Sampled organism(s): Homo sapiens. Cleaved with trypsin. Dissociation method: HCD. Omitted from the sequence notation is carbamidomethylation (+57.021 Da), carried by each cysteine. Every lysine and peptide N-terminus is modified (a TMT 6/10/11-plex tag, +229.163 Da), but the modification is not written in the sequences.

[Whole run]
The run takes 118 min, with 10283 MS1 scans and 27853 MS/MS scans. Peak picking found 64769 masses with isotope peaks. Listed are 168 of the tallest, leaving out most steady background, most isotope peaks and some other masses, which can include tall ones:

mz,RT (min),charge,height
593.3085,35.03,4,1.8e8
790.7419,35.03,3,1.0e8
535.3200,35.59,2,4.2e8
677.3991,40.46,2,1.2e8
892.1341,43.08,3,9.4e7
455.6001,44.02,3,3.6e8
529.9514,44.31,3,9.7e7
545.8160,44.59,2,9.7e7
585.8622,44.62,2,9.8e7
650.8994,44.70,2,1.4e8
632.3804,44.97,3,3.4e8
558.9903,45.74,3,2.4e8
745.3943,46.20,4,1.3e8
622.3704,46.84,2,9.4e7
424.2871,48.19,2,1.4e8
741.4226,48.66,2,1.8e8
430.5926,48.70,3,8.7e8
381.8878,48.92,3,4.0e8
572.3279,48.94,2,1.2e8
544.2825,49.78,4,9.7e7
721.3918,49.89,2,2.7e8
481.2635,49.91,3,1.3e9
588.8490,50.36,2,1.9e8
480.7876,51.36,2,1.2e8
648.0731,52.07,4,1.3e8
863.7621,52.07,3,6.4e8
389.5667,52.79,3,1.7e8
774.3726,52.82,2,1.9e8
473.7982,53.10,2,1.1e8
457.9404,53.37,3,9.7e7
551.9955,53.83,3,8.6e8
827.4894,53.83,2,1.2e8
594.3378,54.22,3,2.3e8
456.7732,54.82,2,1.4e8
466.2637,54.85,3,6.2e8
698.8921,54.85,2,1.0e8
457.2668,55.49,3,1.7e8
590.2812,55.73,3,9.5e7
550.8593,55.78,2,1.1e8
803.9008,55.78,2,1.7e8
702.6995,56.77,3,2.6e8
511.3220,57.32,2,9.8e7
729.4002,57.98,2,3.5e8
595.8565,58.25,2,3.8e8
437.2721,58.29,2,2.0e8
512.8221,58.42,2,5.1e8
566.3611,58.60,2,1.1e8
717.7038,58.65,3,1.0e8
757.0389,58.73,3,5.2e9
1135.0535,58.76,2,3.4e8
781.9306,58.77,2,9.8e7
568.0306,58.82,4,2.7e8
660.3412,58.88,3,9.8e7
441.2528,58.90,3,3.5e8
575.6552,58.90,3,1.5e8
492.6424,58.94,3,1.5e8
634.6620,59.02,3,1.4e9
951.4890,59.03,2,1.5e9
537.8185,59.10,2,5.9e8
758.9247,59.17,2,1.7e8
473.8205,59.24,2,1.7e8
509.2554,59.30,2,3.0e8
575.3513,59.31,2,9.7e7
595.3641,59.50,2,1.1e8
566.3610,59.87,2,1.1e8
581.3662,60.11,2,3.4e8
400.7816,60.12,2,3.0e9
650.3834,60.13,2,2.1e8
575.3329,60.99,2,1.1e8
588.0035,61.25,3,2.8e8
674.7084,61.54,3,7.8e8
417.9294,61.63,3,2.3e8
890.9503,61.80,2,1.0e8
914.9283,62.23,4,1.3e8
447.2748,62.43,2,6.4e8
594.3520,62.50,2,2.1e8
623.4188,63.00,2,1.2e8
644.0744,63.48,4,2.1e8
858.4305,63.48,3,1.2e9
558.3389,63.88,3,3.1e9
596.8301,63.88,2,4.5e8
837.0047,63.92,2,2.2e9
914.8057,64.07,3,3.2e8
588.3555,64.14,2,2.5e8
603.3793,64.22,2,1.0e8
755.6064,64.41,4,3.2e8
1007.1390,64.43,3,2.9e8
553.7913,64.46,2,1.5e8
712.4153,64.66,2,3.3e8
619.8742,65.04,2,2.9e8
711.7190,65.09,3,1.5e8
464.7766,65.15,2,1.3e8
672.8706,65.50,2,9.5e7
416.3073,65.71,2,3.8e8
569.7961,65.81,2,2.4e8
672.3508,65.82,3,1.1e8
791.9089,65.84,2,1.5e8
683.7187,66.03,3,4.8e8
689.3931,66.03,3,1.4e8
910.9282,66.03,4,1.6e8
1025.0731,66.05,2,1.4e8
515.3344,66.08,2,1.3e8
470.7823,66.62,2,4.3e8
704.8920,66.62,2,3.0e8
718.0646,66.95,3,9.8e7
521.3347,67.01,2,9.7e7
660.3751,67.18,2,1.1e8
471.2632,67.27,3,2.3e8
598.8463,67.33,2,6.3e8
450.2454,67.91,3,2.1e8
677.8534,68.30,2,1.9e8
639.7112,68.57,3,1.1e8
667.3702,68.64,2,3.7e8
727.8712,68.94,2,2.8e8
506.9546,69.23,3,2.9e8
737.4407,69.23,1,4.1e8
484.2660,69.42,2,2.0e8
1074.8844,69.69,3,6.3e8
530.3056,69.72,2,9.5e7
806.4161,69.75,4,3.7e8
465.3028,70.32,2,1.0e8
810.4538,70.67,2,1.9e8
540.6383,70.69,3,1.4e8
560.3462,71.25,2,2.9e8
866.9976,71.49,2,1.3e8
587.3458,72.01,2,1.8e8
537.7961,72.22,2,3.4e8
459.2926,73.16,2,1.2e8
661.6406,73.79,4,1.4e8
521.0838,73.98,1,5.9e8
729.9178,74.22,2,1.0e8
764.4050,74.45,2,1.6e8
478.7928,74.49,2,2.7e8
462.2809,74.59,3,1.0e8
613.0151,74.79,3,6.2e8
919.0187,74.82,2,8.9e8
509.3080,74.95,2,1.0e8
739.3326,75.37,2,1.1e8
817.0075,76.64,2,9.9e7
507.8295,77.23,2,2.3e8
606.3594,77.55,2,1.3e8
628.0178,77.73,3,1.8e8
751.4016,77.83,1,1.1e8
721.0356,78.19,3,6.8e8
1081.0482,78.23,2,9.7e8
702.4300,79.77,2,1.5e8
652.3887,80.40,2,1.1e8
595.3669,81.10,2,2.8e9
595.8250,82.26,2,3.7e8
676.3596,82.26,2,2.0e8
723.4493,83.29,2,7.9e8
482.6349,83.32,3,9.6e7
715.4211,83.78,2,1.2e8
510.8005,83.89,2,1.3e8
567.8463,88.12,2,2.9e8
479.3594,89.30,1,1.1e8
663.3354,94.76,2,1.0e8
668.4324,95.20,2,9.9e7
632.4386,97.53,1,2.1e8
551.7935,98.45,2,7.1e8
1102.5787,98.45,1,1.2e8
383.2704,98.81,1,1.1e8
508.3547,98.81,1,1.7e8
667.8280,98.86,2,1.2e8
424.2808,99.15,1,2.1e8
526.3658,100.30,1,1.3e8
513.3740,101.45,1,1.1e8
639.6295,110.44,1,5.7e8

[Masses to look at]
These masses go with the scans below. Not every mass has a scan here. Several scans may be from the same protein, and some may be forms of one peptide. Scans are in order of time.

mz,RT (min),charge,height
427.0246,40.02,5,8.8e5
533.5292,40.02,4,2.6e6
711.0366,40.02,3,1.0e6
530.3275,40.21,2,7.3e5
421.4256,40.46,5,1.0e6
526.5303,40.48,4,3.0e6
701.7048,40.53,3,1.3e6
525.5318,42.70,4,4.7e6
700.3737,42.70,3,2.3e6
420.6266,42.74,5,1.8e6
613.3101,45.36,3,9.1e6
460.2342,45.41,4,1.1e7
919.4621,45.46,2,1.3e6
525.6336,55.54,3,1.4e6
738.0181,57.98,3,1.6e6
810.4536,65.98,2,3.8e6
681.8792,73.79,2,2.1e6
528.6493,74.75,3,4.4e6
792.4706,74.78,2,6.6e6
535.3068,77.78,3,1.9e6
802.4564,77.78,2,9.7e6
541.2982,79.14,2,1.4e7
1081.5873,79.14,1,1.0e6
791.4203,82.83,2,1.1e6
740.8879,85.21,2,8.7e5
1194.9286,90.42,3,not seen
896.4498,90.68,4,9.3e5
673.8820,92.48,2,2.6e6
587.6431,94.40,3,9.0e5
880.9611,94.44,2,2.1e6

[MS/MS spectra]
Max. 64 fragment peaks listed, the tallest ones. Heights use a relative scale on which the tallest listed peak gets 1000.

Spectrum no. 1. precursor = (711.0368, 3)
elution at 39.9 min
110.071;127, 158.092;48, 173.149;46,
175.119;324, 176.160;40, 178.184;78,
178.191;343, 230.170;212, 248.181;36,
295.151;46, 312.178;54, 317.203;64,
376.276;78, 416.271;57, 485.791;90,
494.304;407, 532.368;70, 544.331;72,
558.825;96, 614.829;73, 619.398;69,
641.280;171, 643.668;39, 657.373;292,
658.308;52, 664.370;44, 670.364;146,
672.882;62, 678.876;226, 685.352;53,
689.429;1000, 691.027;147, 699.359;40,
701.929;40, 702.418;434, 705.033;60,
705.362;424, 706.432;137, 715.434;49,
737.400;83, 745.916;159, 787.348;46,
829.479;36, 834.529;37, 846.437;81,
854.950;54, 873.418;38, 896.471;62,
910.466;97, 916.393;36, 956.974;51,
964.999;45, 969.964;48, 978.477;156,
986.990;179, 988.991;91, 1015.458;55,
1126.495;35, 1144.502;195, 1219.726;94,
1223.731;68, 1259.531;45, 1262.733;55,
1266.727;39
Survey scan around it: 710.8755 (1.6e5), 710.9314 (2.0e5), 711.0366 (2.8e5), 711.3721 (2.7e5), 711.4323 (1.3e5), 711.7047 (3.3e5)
Annotation: {"705.362": "parent-NH3 3+", "494.304": "b4 2+", "175.119": "y1", "230.170": "whole tag", "1144.502": "y8", "641.280": "y4-NH3", "110.071": "imm. H", "910.466": "b10 2+", "558.825": "b5 2+", "485.791": "b4-NH3 2+", "737.400": "b8 2+", "846.437": "b9 2+", "672.882": "b7 2+", "705.033": "parent-H2O 3+", "1015.458": "y7", "312.178": "y2", "658.308": "y4", "158.092": "y1-NH3", "787.348": "y5", "295.151": "y2-NH3", "1259.531": "y9", "664.370": "b7-NH3 2+", "873.418": "y11 2+", "916.393": "y6", "1126.495": "y8-H2O"}
What it could be:
- RKEDEVEEW(diox)QHR | strong
From: Ezrin (EZR, P15311)

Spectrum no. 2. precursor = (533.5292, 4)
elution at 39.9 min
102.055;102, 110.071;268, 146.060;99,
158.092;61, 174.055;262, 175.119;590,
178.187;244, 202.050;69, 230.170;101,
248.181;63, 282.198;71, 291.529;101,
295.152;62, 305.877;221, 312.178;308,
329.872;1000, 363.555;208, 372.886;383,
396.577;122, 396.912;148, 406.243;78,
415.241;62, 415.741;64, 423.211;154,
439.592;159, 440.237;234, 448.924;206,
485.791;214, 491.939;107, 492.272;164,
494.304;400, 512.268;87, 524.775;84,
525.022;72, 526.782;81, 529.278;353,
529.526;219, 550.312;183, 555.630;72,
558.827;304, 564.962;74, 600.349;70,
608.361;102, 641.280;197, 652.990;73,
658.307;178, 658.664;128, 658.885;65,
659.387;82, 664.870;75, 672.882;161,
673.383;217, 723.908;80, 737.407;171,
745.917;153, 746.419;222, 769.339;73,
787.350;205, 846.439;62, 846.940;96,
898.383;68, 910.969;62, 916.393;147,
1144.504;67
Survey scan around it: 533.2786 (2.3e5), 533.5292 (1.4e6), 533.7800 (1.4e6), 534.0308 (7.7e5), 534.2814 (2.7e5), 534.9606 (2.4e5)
The same neutral mass as scan 1, in a different charge state and at about the same time. Shared peaks include scan 1's b8 2+, b9 2+, y1, y2, y4, y5, y6 and y8.
Annotation: {"329.872": "b4 3+", "175.119": "y1", "494.304": "b4 2+", "372.886": "b5 3+", "529.278": "parent-NH3 4+", "312.178": "y2", "558.827": "b5 2+", "110.071": "imm. H", "440.237": "y3", "529.526": "parent-NH3 4+ iso1", "673.383": "b7 2+ iso1", "485.791": "b4-NH3 2+", "448.924": "b7 3+", "787.350": "y5", "641.280": "y4-NH3", "550.312": "b5-NH3 2+", "658.307": "y4", "737.407": "b8 2+", "492.272": "b8 3+ iso1", "672.882": "b7 2+", "423.211": "y3-NH3", "916.393": "y6", "491.939": "b8 3+", "608.361": "b6 2+", "102.055": "imm. E", "291.529": "b3 3+", "230.170": "whole tag", "846.940": "b9 2+ iso1", "769.339": "y5-H2O", "898.383": "y6-H2O", "1144.504": "y8", "846.439": "b9 2+", "295.152": "y2-NH3", "158.092": "y1-NH3"}
What it could be:
- RKEDEVEEW(diox)QHR | strong
From: Ezrin (EZR, P15311)

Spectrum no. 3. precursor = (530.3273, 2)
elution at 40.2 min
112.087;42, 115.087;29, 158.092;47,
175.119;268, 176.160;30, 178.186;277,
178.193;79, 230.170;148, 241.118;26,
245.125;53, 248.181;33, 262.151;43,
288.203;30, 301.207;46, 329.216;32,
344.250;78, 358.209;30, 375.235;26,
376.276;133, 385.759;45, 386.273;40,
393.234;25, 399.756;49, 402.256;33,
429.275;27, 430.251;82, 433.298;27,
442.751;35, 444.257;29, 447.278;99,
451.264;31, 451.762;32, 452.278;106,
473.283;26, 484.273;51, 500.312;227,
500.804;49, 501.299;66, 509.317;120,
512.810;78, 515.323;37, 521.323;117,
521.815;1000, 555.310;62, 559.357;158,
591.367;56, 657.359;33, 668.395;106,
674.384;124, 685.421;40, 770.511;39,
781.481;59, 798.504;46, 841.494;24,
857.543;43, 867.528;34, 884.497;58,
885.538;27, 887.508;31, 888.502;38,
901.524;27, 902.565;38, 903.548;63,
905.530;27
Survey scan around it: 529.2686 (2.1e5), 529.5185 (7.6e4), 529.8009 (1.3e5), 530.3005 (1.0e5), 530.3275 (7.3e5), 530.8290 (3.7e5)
Annotation: {"521.815": "parent-NH3 2+", "175.119": "y1", "559.357": "y5", "230.170": "whole tag", "674.384": "y6", "521.323": "parent-H2O 2+", "668.395": "b4-NH3", "501.299": "b2", "555.310": "b3-NH3", "781.481": "b5-NH3", "245.125": "y2-NH3", "484.273": "b2-NH3", "399.756": "b5 2+", "158.092": "y1-NH3", "798.504": "b5", "857.543": "a6", "262.151": "y2", "112.087": "imm. R-NH3", "685.421": "b4", "386.273": "b1", "770.511": "a5", "867.528": "b6-H2O", "657.359": "y6-NH3", "358.209": "y3-NH3", "885.538": "b6", "375.235": "y3"}
What it could be:
- RDALLSR | very strong
From: Spectrin alpha chain, non-erythrocytic 1 (SPTAN1, Q13813)

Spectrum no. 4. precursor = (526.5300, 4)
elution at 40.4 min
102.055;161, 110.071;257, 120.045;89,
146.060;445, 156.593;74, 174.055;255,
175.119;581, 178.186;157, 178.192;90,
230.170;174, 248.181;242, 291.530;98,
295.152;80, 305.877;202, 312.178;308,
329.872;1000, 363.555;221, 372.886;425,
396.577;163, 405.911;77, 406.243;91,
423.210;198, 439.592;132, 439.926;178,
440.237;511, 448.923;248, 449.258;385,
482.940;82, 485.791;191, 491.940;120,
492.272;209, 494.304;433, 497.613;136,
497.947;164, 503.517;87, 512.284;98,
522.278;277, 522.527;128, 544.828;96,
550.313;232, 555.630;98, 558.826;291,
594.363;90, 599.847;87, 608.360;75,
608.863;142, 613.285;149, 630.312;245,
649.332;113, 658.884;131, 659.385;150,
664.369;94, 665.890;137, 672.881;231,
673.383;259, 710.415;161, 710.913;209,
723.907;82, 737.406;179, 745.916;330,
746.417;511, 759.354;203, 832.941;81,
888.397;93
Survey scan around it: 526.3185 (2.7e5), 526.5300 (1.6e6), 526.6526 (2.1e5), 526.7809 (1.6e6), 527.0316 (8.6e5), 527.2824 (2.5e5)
Compared with scan 2, the neutral mass is about 28.00 Da lighter. Shared peaks include that scan's b6 2+, b7 2+, b7 3+, b8 2+, b8 3+, y1, y2 and y3. Shifted by that mass: scan 2's y4 to 630.312, y5 to 759.354, y6 to 888.397.
Annotation: {"329.872": "b4 3+", "175.119": "y1", "440.237": "y3", "494.304": "b4 2+", "372.886": "b5 3+", "449.258": "b7 3+ iso1", "312.178": "y2", "558.826": "b5 2+", "522.278": "parent-NH3 4+", "673.383": "b7 2+ iso1", "110.071": "imm. H", "448.923": "b7 3+", "630.312": "y4", "550.313": "b5-NH3 2+", "672.881": "b7 2+", "492.272": "b8 3+ iso1", "759.354": "y5", "423.210": "y3-NH3", "485.791": "b4-NH3 2+", "737.406": "b8 2+", "230.170": "whole tag", "102.055": "imm. E", "613.285": "y4-NH3", "522.527": "parent-NH3 4+ iso1", "491.940": "b8 3+", "291.530": "b3 3+", "664.369": "b7-NH3 2+", "888.397": "y6", "406.243": "b6 3+ iso1", "599.847": "b6-NH3 2+", "295.152": "y2-NH3", "405.911": "b6 3+", "608.360": "b6 2+", "156.593": "y2 2+"}
What it could be:
- RKEDEVEEW(kyn)QHR | strong
From: Ezrin (EZR, P15311)

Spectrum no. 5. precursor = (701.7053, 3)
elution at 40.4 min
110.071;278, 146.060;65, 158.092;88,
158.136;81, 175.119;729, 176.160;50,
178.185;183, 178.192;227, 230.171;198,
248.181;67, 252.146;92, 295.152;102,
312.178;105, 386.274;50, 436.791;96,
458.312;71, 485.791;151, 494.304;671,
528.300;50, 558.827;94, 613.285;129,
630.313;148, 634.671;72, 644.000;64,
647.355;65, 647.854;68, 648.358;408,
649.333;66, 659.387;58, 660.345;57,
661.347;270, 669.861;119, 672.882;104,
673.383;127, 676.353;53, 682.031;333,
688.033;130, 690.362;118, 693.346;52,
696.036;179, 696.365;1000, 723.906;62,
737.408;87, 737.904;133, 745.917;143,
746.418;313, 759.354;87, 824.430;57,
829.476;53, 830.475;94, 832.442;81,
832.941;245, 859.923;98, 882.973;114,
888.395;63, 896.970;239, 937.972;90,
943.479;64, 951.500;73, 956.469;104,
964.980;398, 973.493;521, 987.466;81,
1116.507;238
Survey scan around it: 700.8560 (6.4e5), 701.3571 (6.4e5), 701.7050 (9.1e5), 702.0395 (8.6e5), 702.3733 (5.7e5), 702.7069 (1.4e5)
Same neutral mass as scan 4, at another charge and at about the same time. Shared peaks include that scan's b5 2+, b7 2+, b8 2+, y1, y2, y4, y5 and y6.
Annotation: {"175.119": "y1", "494.304": "b4 2+", "110.071": "imm. H", "1116.507": "y8", "230.171": "whole tag", "696.036": "parent-NH3 3+", "485.791": "b4-NH3 2+", "630.313": "y4", "737.904": "b8 2+ iso1", "613.285": "y4-NH3", "673.383": "b7 2+ iso1", "312.178": "y2", "672.882": "b7 2+", "295.152": "y2-NH3", "436.791": "b3 2+", "558.827": "b5 2+", "158.092": "y1-NH3", "737.408": "b8 2+", "759.354": "y5", "987.466": "y7", "832.442": "b9 2+", "888.395": "y6", "386.274": "b1"}
What it could be:
- RKEDEVEEW(kyn)QHR | strong
From: Ezrin (EZR, P15311)

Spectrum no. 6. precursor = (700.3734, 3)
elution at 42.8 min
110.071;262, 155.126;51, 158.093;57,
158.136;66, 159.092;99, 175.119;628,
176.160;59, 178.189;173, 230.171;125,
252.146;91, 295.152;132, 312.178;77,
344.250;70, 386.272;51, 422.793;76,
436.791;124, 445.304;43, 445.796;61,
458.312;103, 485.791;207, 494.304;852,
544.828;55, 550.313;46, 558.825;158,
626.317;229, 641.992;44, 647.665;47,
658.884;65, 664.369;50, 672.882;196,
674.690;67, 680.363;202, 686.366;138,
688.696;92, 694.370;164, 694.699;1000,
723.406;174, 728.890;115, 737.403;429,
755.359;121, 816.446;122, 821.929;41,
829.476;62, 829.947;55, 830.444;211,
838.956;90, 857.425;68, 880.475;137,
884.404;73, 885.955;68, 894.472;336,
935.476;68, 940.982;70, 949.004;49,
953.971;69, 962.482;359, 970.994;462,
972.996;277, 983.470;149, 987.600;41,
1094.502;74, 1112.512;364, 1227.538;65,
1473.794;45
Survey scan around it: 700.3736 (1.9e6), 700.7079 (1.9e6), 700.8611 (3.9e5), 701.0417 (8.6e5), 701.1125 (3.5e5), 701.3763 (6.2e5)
Relative to scan 4, the neutral mass is about 3.99 Da lighter. Recurring here: scan 4's b4 2+, b5 2+, b7 2+, b8 2+, y1 and y2. Shifted by that mass: that scan's y4 to 626.317, y5 to 755.359, y6 to 884.404.
Annotation: {"694.699": "parent-NH3 3+", "494.304": "b4 2+", "175.119": "y1", "737.403": "b8 2+", "1112.512": "y8", "894.472": "b10 2+", "110.071": "imm. H", "626.317": "y4", "830.444": "b9 2+", "485.791": "b4-NH3 2+", "672.882": "b7 2+", "694.370": "parent-H2O 3+", "558.825": "b5 2+", "983.470": "y7", "295.152": "y2-NH3", "230.171": "whole tag", "436.791": "b3 2+", "755.359": "y5", "728.890": "b8-NH3 2+", "159.092": "imm. W", "312.178": "y2", "1094.502": "y8-H2O", "884.404": "y6", "857.425": "y11 2+", "885.955": "b10-NH3 2+", "1227.538": "y9", "158.093": "y1-NH3", "386.272": "b1", "664.369": "b7-NH3 2+", "550.313": "b5-NH3 2+", "1473.794": "b8", "987.600": "b4", "821.929": "b9-NH3 2+"}
What it could be:
- RKEDEVEEWQHR | very strong
From: Ezrin (EZR, P15311)

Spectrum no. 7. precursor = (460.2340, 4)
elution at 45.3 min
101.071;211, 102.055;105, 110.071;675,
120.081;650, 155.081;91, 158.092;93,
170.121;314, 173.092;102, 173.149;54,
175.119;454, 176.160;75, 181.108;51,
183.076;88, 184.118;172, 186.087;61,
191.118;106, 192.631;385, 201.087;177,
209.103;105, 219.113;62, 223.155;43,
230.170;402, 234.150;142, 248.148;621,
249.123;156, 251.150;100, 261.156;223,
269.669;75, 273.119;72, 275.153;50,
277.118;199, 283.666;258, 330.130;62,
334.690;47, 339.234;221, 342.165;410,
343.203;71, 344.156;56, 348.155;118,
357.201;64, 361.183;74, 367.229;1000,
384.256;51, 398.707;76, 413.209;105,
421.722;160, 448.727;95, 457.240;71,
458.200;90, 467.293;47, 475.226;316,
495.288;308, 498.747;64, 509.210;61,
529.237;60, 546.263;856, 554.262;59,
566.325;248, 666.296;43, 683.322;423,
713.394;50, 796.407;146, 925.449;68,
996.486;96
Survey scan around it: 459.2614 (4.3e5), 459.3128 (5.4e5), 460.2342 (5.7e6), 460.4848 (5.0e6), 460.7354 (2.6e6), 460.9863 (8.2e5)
Annotation: {"367.229": "b1", "546.263": "y5", "110.071": "imm. H", "120.081": "imm. F", "248.148": "b2 2+", "175.119": "y1", "683.322": "y6", "342.165": "y6 2+", "230.170": "whole tag", "475.226": "y4", "495.288": "b2", "283.666": "b3 2+", "566.325": "b3", "339.234": "a1", "101.071": "imm. Q", "277.118": "internal-FE", "201.087": "internal-EA", "184.118": "b1 2+", "421.722": "b5 2+", "249.123": "internal-FE-CO", "796.407": "y7", "348.155": "internal-AFE", "191.118": "internal-AF-CO", "102.055": "imm. E", "209.103": "internal-HA", "413.209": "b5-NH3 2+", "173.092": "internal-EA-CO", "251.150": "internal-LH", "996.486": "y9", "448.727": "b6-NH3 2+", "158.092": "y1-NH3", "458.200": "y4-NH3", "183.076": "internal-EA-H2O", "398.707": "y7 2+", "361.183": "y3", "273.119": "y2-NH3", "457.240": "b6 2+", "925.449": "y8", "357.201": "b4 2+", "498.747": "y9 2+", "330.130": "internal-EAE", "219.113": "internal-AF", "186.087": "internal-AN", "529.237": "y5-NH3", "554.262": "y10-H2O 2+", "344.156": "y3-NH3", "181.108": "internal-HA-CO", "275.153": "b3-NH3 2+", "713.394": "b4", "467.293": "a2", "223.155": "internal-LH-CO", "666.296": "y6-NH3"}
What it could be:
- HQAFEAELHANADR | very strong
From: Spectrin alpha chain, non-erythrocytic 1 (SPTAN1, Q13813)

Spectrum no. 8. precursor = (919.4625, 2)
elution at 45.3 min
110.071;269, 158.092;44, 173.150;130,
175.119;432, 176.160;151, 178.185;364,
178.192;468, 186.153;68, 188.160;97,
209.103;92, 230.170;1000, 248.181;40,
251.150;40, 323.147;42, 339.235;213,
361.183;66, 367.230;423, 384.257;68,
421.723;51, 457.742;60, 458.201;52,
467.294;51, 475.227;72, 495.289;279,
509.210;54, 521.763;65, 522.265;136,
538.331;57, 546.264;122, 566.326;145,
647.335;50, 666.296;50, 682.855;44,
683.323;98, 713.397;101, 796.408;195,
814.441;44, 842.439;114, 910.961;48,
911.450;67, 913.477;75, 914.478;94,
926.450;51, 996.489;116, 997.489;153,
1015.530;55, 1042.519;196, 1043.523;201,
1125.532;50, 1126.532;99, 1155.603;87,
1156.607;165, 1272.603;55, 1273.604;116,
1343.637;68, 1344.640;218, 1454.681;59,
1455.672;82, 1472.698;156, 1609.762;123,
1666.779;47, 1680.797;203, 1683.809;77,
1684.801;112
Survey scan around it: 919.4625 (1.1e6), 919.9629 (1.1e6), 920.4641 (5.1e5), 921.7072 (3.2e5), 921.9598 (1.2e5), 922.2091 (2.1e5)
The same neutral mass as scan 7, at another charge and at about the same time. Shared peaks include scan 7's b4, y1, y3, y4, y5, y6, y7 and y9.
Annotation: {"230.170": "whole tag", "175.119": "y1", "367.230": "b1", "495.289": "b2", "110.071": "imm. H", "339.235": "a1", "1043.523": "b7 iso1", "1042.519": "b7", "796.408": "y7", "566.326": "b3", "546.264": "y5", "996.489": "y9", "842.439": "b5", "713.397": "b4", "683.323": "y6", "209.103": "internal-HA", "1155.603": "b8", "1455.672": "y13-NH3 iso1", "913.477": "b6", "475.227": "y4", "1343.637": "y12", "361.183": "y3", "521.763": "b7 2+", "1454.681": "y13-NH3", "538.331": "a3", "1272.603": "y11", "458.201": "y4-NH3", "467.294": "a2", "666.296": "y6-NH3", "1125.532": "y10", "814.441": "a5", "158.092": "y1-NH3", "323.147": "internal-HAN", "251.150": "internal-LH"}
What it could be:
- HQAFEAELHANADR | very strong
From: Spectrin alpha chain, non-erythrocytic 1 (SPTAN1, Q13813)

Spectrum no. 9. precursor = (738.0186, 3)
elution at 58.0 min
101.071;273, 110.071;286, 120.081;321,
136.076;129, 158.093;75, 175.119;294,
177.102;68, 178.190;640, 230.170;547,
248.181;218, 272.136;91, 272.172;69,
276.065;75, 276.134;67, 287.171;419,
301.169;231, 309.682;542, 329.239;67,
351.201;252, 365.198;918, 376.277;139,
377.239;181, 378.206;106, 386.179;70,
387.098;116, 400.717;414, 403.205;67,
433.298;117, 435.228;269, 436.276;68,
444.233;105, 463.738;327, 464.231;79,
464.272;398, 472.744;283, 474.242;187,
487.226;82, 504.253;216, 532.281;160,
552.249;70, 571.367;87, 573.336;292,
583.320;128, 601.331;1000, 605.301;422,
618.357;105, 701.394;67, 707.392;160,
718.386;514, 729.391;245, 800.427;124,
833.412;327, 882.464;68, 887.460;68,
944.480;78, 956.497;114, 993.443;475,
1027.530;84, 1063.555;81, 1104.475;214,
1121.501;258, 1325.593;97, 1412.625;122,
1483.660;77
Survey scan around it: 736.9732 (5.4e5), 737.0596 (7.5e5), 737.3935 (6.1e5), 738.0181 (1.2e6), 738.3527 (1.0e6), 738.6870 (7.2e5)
Annotation: {"601.331": "b3", "365.198": "b4 2+", "230.170": "whole tag", "718.386": "y6", "993.443": "y8", "605.301": "y5", "400.717": "b5 2+", "464.272": "b2", "463.738": "b7-H2O 2+", "833.412": "y7", "120.081": "imm. F", "175.119": "y1", "573.336": "a3", "110.071": "imm. H", "472.744": "b7 2+", "101.071": "imm. Q", "435.228": "b6-H2O 2+", "1121.501": "y9", "729.391": "b4", "301.169": "b3 2+", "504.253": "y4", "1104.475": "y9-NH3", "377.239": "b1", "583.320": "b3-H2O", "800.427": "b5", "1412.625": "y12", "444.233": "b6 2+", "1325.593": "y11", "272.136": "y2-NH3", "487.226": "y4-NH3", "464.231": "b7-NH3 2+", "944.480": "b7", "1483.660": "y13", "276.065": "internal-CD", "158.093": "y1-NH3", "552.249": "y9-H2O 2+", "386.179": "y3-NH3", "436.276": "a2", "887.460": "b6", "701.394": "a4", "276.134": "internal-FQ", "403.205": "y3"}
What it could be:
- FSHQASGFQCDLTTNNR | very strong
From: Poly(A) RNA polymerase, mitochondrial (MTPAP, Q9NVV4)

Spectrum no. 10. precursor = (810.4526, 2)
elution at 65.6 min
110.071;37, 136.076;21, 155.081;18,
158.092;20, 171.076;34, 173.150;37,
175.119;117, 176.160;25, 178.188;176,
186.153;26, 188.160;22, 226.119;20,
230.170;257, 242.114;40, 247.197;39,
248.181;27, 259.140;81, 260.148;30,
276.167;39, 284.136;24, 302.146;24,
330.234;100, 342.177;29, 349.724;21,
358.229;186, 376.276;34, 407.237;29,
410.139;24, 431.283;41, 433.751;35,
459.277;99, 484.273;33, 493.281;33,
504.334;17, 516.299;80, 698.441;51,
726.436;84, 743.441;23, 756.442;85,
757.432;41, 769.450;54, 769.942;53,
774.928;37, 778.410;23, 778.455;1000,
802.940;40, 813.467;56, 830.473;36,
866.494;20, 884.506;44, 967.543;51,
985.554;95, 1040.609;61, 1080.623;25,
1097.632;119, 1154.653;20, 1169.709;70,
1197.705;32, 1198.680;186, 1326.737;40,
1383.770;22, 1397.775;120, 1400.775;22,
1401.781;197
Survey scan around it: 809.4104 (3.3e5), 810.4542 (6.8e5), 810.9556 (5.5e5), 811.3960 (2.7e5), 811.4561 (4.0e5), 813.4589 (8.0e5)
Annotation: {"778.455": "parent-CH4SO 2+", "230.170": "whole tag", "358.229": "b1", "1198.680": "y12-CH4SO", "1097.632": "y11-CH4SO", "175.119": "y1", "330.234": "a1", "459.277": "b2", "985.554": "b8", "726.436": "b5", "259.140": "y2-NH3", "516.299": "b3", "1169.709": "a10", "1040.609": "y10-CH4SO", "813.467": "b6", "967.543": "b8-H2O", "698.441": "a5", "884.506": "b7", "431.283": "a2", "1326.737": "b11-H2O", "276.167": "y2", "830.473": "y8-CH4SO", "1197.705": "b10", "1080.623": "b9-H2O", "743.441": "y7-CH4SO", "866.494": "b7-H2O", "158.092": "y1-NH3"}
What it could be:
- QTGPISATLVM(ox)TR | very strong
From: Fibulin-5 (FBLN5, Q9UBX5)

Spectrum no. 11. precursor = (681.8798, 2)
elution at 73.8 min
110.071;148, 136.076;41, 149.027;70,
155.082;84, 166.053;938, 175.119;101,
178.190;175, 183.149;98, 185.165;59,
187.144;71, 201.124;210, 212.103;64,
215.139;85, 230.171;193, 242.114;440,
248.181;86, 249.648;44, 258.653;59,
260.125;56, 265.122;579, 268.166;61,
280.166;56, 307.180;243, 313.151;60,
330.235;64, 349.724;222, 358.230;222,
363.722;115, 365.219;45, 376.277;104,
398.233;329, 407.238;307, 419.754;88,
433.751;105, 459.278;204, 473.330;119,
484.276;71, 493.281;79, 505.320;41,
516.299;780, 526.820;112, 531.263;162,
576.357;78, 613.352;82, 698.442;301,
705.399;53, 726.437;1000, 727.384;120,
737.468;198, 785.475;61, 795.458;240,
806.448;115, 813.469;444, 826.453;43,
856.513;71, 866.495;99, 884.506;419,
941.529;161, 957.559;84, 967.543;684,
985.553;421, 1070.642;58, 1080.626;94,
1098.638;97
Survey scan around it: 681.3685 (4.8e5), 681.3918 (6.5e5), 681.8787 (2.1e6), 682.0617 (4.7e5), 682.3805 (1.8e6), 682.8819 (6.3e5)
Against scan 10, the neutral mass is about 257.15 Da lighter. Shared peaks include scan 10's b1, b2, b3, b5, b6, b7 and b8.
Annotation: {"726.437": "b5", "166.053": "y1", "516.299": "b3", "967.543": "b8-H2O", "265.122": "y2", "813.469": "b6", "242.114": "internal-SAT-H2O", "985.553": "b8", "884.506": "b7", "698.442": "a5", "795.458": "b6-H2O", "358.230": "b1", "201.124": "y2-CH4SO", "459.278": "b2", "230.171": "whole tag", "941.529": "y10-CH4SO", "866.495": "b7-H2O", "1098.638": "b9", "1080.626": "b9-H2O", "215.139": "internal-TL", "957.559": "a8", "155.082": "internal-GP", "613.352": "b4", "856.513": "a7", "187.144": "internal-TL-CO", "330.235": "a1", "785.475": "a6", "268.166": "internal-GPI", "1070.642": "a9", "260.125": "internal-SAT"}
What it could be:
- QTGPISATLVM(ox) | very strong
From: Fibulin-5 (FBLN5, Q9UBX5)

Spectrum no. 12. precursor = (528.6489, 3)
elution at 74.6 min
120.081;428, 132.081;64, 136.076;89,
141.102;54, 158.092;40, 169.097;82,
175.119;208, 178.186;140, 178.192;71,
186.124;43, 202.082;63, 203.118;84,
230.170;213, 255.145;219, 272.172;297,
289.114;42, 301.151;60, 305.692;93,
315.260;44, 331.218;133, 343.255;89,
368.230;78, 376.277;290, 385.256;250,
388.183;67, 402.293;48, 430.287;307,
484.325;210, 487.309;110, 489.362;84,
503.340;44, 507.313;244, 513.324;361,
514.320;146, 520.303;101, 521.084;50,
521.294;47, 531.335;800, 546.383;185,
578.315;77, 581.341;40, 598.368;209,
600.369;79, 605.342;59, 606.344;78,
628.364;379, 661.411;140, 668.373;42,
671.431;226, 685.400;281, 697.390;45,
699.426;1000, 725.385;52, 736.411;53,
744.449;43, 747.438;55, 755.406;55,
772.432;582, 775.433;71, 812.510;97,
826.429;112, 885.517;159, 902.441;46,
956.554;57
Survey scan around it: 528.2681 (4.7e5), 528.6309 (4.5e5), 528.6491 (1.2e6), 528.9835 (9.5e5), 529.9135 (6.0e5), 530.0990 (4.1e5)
Annotation: {"699.426": "b5", "531.335": "b3", "772.432": "y7", "513.324": "b3-H2O", "430.287": "b2", "272.172": "y2", "685.400": "y6", "385.256": "y3", "671.431": "a5", "255.145": "y2-NH3", "230.170": "whole tag", "484.325": "y4", "598.368": "y5", "175.119": "y1", "885.517": "y8", "331.218": "b1", "812.510": "b6", "169.097": "internal-PA", "368.230": "y3-NH3", "388.183": "internal-SSNV", "202.082": "internal-SN", "301.151": "internal-SNV", "956.554": "y9", "755.406": "y7-NH3", "141.102": "internal-PA-CO", "402.293": "a2", "503.340": "a3", "289.114": "internal-SSN", "668.373": "y6-NH3", "158.092": "y1-NH3", "581.341": "y5-NH3"}
What it could be:
- TVTPALSSNVLPR | very strong
From: Endoplasmic reticulum junction formation protein lunapark (LNPK, Q9C0E8)

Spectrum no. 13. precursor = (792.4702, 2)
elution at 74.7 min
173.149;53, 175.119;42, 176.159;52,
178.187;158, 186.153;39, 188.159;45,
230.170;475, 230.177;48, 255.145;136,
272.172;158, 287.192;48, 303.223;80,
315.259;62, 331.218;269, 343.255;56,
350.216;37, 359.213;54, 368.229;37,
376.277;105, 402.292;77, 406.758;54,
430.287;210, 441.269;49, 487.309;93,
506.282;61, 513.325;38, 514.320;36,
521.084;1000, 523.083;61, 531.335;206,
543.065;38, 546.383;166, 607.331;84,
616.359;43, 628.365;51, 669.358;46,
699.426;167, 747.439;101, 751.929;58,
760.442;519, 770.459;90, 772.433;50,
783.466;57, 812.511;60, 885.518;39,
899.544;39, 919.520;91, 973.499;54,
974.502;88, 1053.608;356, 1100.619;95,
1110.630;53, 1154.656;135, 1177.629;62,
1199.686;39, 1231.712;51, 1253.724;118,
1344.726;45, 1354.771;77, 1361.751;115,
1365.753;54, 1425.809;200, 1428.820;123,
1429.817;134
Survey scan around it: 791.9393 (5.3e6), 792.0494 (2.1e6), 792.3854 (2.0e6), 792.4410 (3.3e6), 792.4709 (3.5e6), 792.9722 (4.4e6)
The same neutral mass as scan 12, in a different charge state and at about the same time. Recurring here: scan 12's b2, b3, b5, b6, y1, y2, y7 and y8.
Annotation: {"230.170": "whole tag", "1053.608": "y10", "331.218": "b1", "430.287": "b2", "531.335": "b3", "699.426": "b5", "272.172": "y2", "255.145": "y2-NH3", "1154.656": "y11", "1253.724": "y12", "1100.619": "b9", "303.223": "a1", "402.292": "a2", "812.511": "b6", "783.466": "parent-H2O 2+", "772.433": "y7", "175.119": "y1", "1199.686": "b10", "899.544": "b7", "885.518": "y8", "513.325": "b3-H2O", "368.229": "y3-NH3"}
What it could be:
- TVTPALSSNVLPR | very strong
From: Endoplasmic reticulum junction formation protein lunapark (LNPK, Q9C0E8)

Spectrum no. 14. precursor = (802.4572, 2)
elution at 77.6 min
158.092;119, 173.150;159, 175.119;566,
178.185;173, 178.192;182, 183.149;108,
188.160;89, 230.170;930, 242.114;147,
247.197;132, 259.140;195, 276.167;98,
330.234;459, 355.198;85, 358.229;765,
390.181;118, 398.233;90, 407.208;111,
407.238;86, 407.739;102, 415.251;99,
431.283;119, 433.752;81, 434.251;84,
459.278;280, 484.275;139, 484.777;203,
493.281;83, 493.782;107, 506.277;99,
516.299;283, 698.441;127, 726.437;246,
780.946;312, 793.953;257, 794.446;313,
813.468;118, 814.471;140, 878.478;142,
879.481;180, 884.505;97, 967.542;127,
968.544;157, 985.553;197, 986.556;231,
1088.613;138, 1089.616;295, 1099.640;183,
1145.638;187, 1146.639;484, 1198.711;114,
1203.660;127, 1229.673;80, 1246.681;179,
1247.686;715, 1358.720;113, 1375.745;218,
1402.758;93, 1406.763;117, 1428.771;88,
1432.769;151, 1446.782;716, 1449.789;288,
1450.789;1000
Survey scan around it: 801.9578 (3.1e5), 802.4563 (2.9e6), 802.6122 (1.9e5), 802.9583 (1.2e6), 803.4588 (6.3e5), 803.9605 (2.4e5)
Against scan 10, the neutral mass is about 15.99 Da lighter. Recurring here: scan 10's b2, b3, b5, b6, b7, b8, y1 and y2.
Annotation: {"230.170": "whole tag", "358.229": "b1", "175.119": "y1", "330.234": "a1", "516.299": "b3", "459.278": "b2", "726.437": "b5", "986.556": "b8 iso1", "985.553": "b8", "259.140": "y2-NH3", "1145.638": "y11", "1246.681": "y12", "878.478": "y8", "1088.613": "y10", "967.542": "b8-H2O", "698.441": "a5", "431.283": "a2", "158.092": "y1-NH3", "813.468": "b6", "390.181": "y3-NH3", "407.208": "y3", "506.277": "y4", "276.167": "y2", "884.505": "b7", "355.198": "internal-GPIS"}
What it could be:
- QTGPISATLVMTR | very strong
From: Fibulin-5 (FBLN5, Q9UBX5)

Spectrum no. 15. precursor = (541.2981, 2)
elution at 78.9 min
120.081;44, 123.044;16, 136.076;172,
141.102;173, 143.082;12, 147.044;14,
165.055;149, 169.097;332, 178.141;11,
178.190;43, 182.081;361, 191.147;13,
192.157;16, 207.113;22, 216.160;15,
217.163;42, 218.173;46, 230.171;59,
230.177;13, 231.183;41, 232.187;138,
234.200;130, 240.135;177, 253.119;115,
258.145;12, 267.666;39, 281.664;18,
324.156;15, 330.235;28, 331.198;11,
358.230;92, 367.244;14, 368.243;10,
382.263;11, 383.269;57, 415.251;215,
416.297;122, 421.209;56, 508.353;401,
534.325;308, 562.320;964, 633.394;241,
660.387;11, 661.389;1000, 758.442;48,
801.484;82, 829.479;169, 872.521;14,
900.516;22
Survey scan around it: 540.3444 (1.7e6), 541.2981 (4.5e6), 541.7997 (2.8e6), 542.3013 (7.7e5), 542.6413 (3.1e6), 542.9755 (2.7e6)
Annotation: {"661.389": "b4", "562.320": "b3", "182.081": "y1", "169.097": "internal-PA", "534.325": "a3", "633.394": "a4", "415.251": "b2", "240.135": "internal-PAA", "141.102": "internal-PA-CO", "136.076": "imm. Y", "829.479": "b6", "253.119": "y2", "358.230": "b1", "801.484": "a6", "230.171": "whole tag", "421.209": "y4", "758.442": "b5", "120.081": "imm. F", "330.235": "a1", "900.516": "b7", "324.156": "y3", "872.521": "a7", "143.082": "internal-AA"}
What it could be:
- QGFVPAAY | very strong
From: Spectrin alpha chain, non-erythrocytic 1 (SPTAN1, Q13813)

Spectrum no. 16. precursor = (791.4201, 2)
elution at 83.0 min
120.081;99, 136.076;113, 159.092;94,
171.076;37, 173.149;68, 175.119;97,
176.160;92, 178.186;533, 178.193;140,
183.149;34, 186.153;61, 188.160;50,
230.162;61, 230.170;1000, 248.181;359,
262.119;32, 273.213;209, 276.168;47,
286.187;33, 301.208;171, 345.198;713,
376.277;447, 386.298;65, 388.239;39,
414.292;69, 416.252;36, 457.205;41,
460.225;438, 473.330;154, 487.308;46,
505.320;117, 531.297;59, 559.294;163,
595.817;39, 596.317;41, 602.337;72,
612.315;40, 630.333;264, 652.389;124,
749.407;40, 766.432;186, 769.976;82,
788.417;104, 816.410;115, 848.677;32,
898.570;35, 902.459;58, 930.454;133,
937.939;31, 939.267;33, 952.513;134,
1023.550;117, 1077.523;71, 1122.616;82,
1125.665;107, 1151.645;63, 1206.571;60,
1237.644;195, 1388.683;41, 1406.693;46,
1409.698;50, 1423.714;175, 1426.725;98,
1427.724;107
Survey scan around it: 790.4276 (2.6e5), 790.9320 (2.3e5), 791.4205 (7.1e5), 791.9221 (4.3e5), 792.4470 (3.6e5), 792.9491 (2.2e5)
Annotation: {"230.170": "whole tag", "345.198": "b1", "376.277": "y1", "460.225": "b2", "630.333": "b4", "1237.644": "y8", "766.432": "y4", "559.294": "b3", "952.513": "y5", "930.454": "b6", "652.389": "y3", "1023.550": "y6", "505.320": "y2", "816.410": "b5", "788.417": "a5", "120.081": "imm. F", "159.092": "imm. W", "1122.616": "y7", "602.337": "a4", "1077.523": "b7", "1206.571": "b8", "531.297": "a3", "902.459": "a6", "487.308": "y2-H2O", "612.315": "b4-H2O", "749.407": "y4-NH3", "262.119": "internal-NF"}
What it could be:
- N(deam)DVAWNFEK | very strong
From: Glutathione peroxidase 1 (GPX1, P07203)

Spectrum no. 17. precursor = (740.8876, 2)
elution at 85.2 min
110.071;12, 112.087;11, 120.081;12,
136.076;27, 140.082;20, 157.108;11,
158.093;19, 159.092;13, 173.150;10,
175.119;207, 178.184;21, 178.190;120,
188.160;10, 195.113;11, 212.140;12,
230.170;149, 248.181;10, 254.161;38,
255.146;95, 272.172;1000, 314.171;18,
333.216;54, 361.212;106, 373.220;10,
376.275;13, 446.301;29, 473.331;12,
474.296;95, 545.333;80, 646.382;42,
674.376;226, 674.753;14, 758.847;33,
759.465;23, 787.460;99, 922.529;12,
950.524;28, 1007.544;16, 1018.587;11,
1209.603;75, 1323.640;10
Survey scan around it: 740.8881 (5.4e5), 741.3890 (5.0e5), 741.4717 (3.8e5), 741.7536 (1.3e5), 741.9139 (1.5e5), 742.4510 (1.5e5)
Annotation: {"272.172": "y2", "674.376": "b4", "175.119": "y1", "230.170": "whole tag", "361.212": "b1", "787.460": "b5", "474.296": "b2", "255.146": "y2-NH3", "545.333": "b3", "1209.603": "b9", "333.216": "a1", "646.382": "a4", "254.161": "y2-H2O", "446.301": "a2", "950.524": "b6", "136.076": "imm. Y", "759.465": "a5", "158.093": "y1-NH3", "314.171": "internal-LAE", "1007.544": "b7", "922.529": "a6", "157.108": "y1-H2O", "112.087": "imm. R-NH3"}
What it could be:
- MLAELYGSDPR | very strong
From: Cadherin-5 (CDH5, P33151)

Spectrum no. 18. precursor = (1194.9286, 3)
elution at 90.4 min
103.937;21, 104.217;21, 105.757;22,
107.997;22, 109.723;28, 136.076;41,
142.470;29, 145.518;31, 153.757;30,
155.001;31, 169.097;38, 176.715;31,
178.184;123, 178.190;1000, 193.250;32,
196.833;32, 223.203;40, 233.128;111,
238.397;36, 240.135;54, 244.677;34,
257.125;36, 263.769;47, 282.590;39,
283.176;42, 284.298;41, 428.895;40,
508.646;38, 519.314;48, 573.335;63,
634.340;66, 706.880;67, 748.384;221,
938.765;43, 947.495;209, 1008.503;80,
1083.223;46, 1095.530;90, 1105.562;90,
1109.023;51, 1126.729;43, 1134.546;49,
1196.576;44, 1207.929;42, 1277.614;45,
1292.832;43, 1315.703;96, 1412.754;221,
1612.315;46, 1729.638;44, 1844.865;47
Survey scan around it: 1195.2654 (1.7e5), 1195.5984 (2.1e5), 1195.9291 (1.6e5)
Annotation: {"1412.754": "y13", "748.384": "b5", "947.495": "y8", "1315.703": "y12", "1095.530": "b8", "1105.562": "y10", "1008.503": "b7", "706.880": "y13 2+", "634.340": "b4", "573.335": "y5", "240.135": "internal-PAA", "519.314": "a3", "1196.576": "b9", "136.076": "imm. Y"}
What it could be:
- GPYSNPYSTPYSGPYPAAAPPLSAPNYPTISR | strong
From: Fibulin-5 (FBLN5, Q9UBX5)

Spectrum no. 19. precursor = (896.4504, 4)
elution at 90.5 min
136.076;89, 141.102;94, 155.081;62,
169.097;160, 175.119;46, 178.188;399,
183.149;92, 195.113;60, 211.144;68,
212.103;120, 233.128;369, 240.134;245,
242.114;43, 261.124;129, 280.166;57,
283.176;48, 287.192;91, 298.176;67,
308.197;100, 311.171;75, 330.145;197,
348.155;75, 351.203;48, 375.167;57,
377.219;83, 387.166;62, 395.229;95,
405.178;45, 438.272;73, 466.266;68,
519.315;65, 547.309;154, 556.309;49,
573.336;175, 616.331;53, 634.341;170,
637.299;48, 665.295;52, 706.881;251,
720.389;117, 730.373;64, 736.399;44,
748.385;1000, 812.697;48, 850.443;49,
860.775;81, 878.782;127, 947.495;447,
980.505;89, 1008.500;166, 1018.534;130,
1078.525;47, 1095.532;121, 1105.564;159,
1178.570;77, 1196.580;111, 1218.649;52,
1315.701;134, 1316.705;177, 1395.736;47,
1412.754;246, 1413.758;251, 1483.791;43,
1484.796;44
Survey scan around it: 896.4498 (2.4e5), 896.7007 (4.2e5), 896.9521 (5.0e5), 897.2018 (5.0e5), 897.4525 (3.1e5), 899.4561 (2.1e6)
Same neutral mass as scan 18, in a different charge state and at about the same time. Recurring here: scan 18's b8, b9, y5, y8, y10, y12, y13 and y13 2+.
Annotation: {"748.385": "b5", "947.495": "y8", "233.128": "internal-PY-CO", "706.881": "y13 2+", "1413.758": "y13 iso1", "1412.754": "y13", "240.134": "internal-PAA", "330.145": "internal-PYS-H2O", "1316.705": "y12 iso1", "573.336": "y5", "634.341": "b4", "1008.500": "b7", "169.097": "internal-PA", "1105.564": "y10", "547.309": "b3", "1315.701": "y12", "1018.534": "y9", "261.124": "internal-PY", "1095.532": "b8", "212.103": "internal-NP", "720.389": "a5", "1196.580": "b9", "308.197": "internal-PPL", "395.229": "internal-PPLS", "141.102": "internal-PA-CO", "183.149": "internal-PL-CO", "287.192": "b1", "136.076": "imm. Y", "980.505": "a7", "1178.570": "b9-H2O", "348.155": "internal-PYS", "311.171": "internal-PAAA", "466.266": "internal-PPLSA", "211.144": "internal-PL", "298.176": "internal-PLS", "519.315": "a3", "730.373": "b5-H2O", "155.081": "internal-GP", "195.113": "internal-PP", "280.166": "internal-PLS-H2O", "375.167": "internal-NPY", "616.331": "b4-H2O", "1218.649": "y11", "665.295": "internal-PYSGPY", "556.309": "y5-NH3", "850.443": "y7", "1395.736": "y13-NH3", "175.119": "y1", "405.178": "internal-PYSG", "1484.796": "y14 iso1", "736.399": "y6", "1483.791": "y14", "242.114": "internal-SGP"}
What it could be:
- GPYSNPYSTPYSGPYPAAAPPLSAPNYPTISR | very strong
From: Fibulin-5 (FBLN5, Q9UBX5)

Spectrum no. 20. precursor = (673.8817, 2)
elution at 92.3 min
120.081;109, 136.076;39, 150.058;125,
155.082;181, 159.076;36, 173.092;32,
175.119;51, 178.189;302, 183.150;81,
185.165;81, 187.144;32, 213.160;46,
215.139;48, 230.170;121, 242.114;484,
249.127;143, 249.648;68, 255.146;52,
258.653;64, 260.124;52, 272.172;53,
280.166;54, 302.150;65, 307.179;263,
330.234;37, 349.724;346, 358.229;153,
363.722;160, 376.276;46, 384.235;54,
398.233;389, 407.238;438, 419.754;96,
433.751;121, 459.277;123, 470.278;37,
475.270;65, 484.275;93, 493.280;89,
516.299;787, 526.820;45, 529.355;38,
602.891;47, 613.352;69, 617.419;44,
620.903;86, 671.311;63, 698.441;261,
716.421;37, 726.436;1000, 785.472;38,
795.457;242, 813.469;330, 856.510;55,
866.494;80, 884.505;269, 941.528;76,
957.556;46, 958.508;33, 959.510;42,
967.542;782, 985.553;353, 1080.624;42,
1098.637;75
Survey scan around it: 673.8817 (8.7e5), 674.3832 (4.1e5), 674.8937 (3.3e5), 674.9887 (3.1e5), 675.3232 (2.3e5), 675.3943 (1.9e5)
Compared with scan 11, the neutral mass is about 16.00 Da lighter. Recurring here: that scan's b2, b3, b4, b5, b6, b7, b8 and b9. Shifted by that mass: that scan's y1 to 150.058, y2 to 249.127.
Annotation: {"726.436": "b5", "516.299": "b3", "967.542": "b8-H2O", "242.114": "internal-SAT-H2O", "985.553": "b8", "813.469": "b6", "884.505": "b7", "698.441": "a5", "795.457": "b6-H2O", "155.082": "internal-GP", "358.229": "b1", "249.127": "y2", "150.058": "y1", "459.277": "b2", "230.170": "whole tag", "185.165": "internal-LV-CO", "866.494": "b7-H2O", "1098.637": "b9", "613.352": "b4", "856.510": "a7", "260.124": "internal-SAT", "215.139": "internal-TL", "957.556": "a8", "213.160": "internal-LV", "1080.624": "b9-H2O", "785.472": "a6", "330.234": "a1", "159.076": "internal-TG", "173.092": "internal-AT", "187.144": "internal-TL-CO"}
What it could be:
- QTGPISATLVM | very strong
From: Fibulin-5 (FBLN5, Q9UBX5)

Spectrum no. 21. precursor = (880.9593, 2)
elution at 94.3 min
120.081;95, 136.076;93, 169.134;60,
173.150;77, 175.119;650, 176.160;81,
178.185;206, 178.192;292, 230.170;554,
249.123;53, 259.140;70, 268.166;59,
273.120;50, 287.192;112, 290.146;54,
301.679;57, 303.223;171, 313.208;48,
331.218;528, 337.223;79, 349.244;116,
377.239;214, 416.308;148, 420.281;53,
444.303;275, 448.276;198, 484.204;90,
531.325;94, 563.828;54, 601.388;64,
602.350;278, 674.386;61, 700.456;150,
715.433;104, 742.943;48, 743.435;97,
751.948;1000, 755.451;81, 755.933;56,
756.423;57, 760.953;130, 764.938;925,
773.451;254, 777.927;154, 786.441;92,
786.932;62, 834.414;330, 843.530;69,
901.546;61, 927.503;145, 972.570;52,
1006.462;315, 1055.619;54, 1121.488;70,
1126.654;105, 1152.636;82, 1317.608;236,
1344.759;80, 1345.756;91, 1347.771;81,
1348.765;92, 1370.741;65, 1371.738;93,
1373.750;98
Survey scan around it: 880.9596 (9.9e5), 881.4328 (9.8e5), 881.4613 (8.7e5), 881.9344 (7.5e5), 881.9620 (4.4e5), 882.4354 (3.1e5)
Annotation: {"175.119": "y1", "230.170": "whole tag", "331.218": "b1", "834.414": "y6", "1006.462": "y8", "444.303": "b2", "1317.608": "y11", "303.223": "a1", "416.308": "a2", "927.503": "b7", "120.081": "imm. F", "136.076": "imm. Y", "484.204": "internal-PVDGD", "755.451": "b5", "1121.488": "y9", "259.140": "y2-NH3"}
What it could be:
- TIPVDGDYFTFTR | very strong
From: Retinal dehydrogenase 2 (ALDH1A2, O94788)

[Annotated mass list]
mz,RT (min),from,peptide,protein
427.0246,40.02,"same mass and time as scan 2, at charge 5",RKEDEVEEW(diox)QHR,EZR
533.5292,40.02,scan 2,RKEDEVEEW(diox)QHR,EZR
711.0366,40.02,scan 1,RKEDEVEEW(diox)QHR,EZR
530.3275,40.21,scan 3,RDALLSR,SPTAN1
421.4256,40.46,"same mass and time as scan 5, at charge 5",RKEDEVEEW(kyn)QHR,EZR
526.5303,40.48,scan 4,RKEDEVEEW(kyn)QHR,EZR
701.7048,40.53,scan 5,RKEDEVEEW(kyn)QHR,EZR
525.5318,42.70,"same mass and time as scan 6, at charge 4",RKEDEVEEWQHR,EZR
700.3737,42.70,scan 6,RKEDEVEEWQHR,EZR
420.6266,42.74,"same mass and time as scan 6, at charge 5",RKEDEVEEWQHR,EZR
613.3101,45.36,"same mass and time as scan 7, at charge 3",HQAFEAELHANADR,SPTAN1
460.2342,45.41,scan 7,HQAFEAELHANADR,SPTAN1
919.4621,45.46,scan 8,HQAFEAELHANADR,SPTAN1
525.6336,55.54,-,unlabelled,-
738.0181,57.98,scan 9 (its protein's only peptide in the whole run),FSHQASGFQCDLTTNNR,MTPAP (rests on one peptide)
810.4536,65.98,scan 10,QTGPISATLVM(ox)TR,FBLN5
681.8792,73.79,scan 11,QTGPISATLVM(ox),FBLN5
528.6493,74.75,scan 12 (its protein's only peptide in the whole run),TVTPALSSNVLPR,LNPK (rests on one peptide)
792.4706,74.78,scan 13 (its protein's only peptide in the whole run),TVTPALSSNVLPR,LNPK (rests on one peptide)
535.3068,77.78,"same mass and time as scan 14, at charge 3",QTGPISATLVMTR,FBLN5
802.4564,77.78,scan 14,QTGPISATLVMTR,FBLN5
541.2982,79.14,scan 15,QGFVPAAY,SPTAN1
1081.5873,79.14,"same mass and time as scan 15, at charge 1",QGFVPAAY,SPTAN1
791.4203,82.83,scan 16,N(deam)DVAWNFEK,GPX1
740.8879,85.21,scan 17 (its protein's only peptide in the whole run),MLAELYGSDPR,CDH5 (rests on one peptide)
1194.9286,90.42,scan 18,GPYSNPYSTPYSGPYPAAAPPLSAPNYPTISR,FBLN5
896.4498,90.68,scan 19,GPYSNPYSTPYSGPYPAAAPPLSAPNYPTISR,FBLN5
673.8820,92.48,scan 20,QTGPISATLVM,FBLN5
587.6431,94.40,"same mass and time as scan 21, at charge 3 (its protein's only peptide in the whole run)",TIPVDGDYFTFTR,ALDH1A2 (rests on one peptide)
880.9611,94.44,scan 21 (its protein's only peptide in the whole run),TIPVDGDYFTFTR,ALDH1A2 (rests on one peptide)

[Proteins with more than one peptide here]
- Scans 3, 7, 8 and 15: 3 peptides of Spectrin alpha chain, non-erythrocytic 1 (SPTAN1, Q13813). These scans cover residues 548-554, 1013-1020 and 1592-1605 of its 2472 residues.
- Scans 10, 11, 14, 18, 19 and 20: 3 peptides of Fibulin-5 (FBLN5, Q9UBX5). These scans cover residues 78-109 and 396-408 of its 448 residues.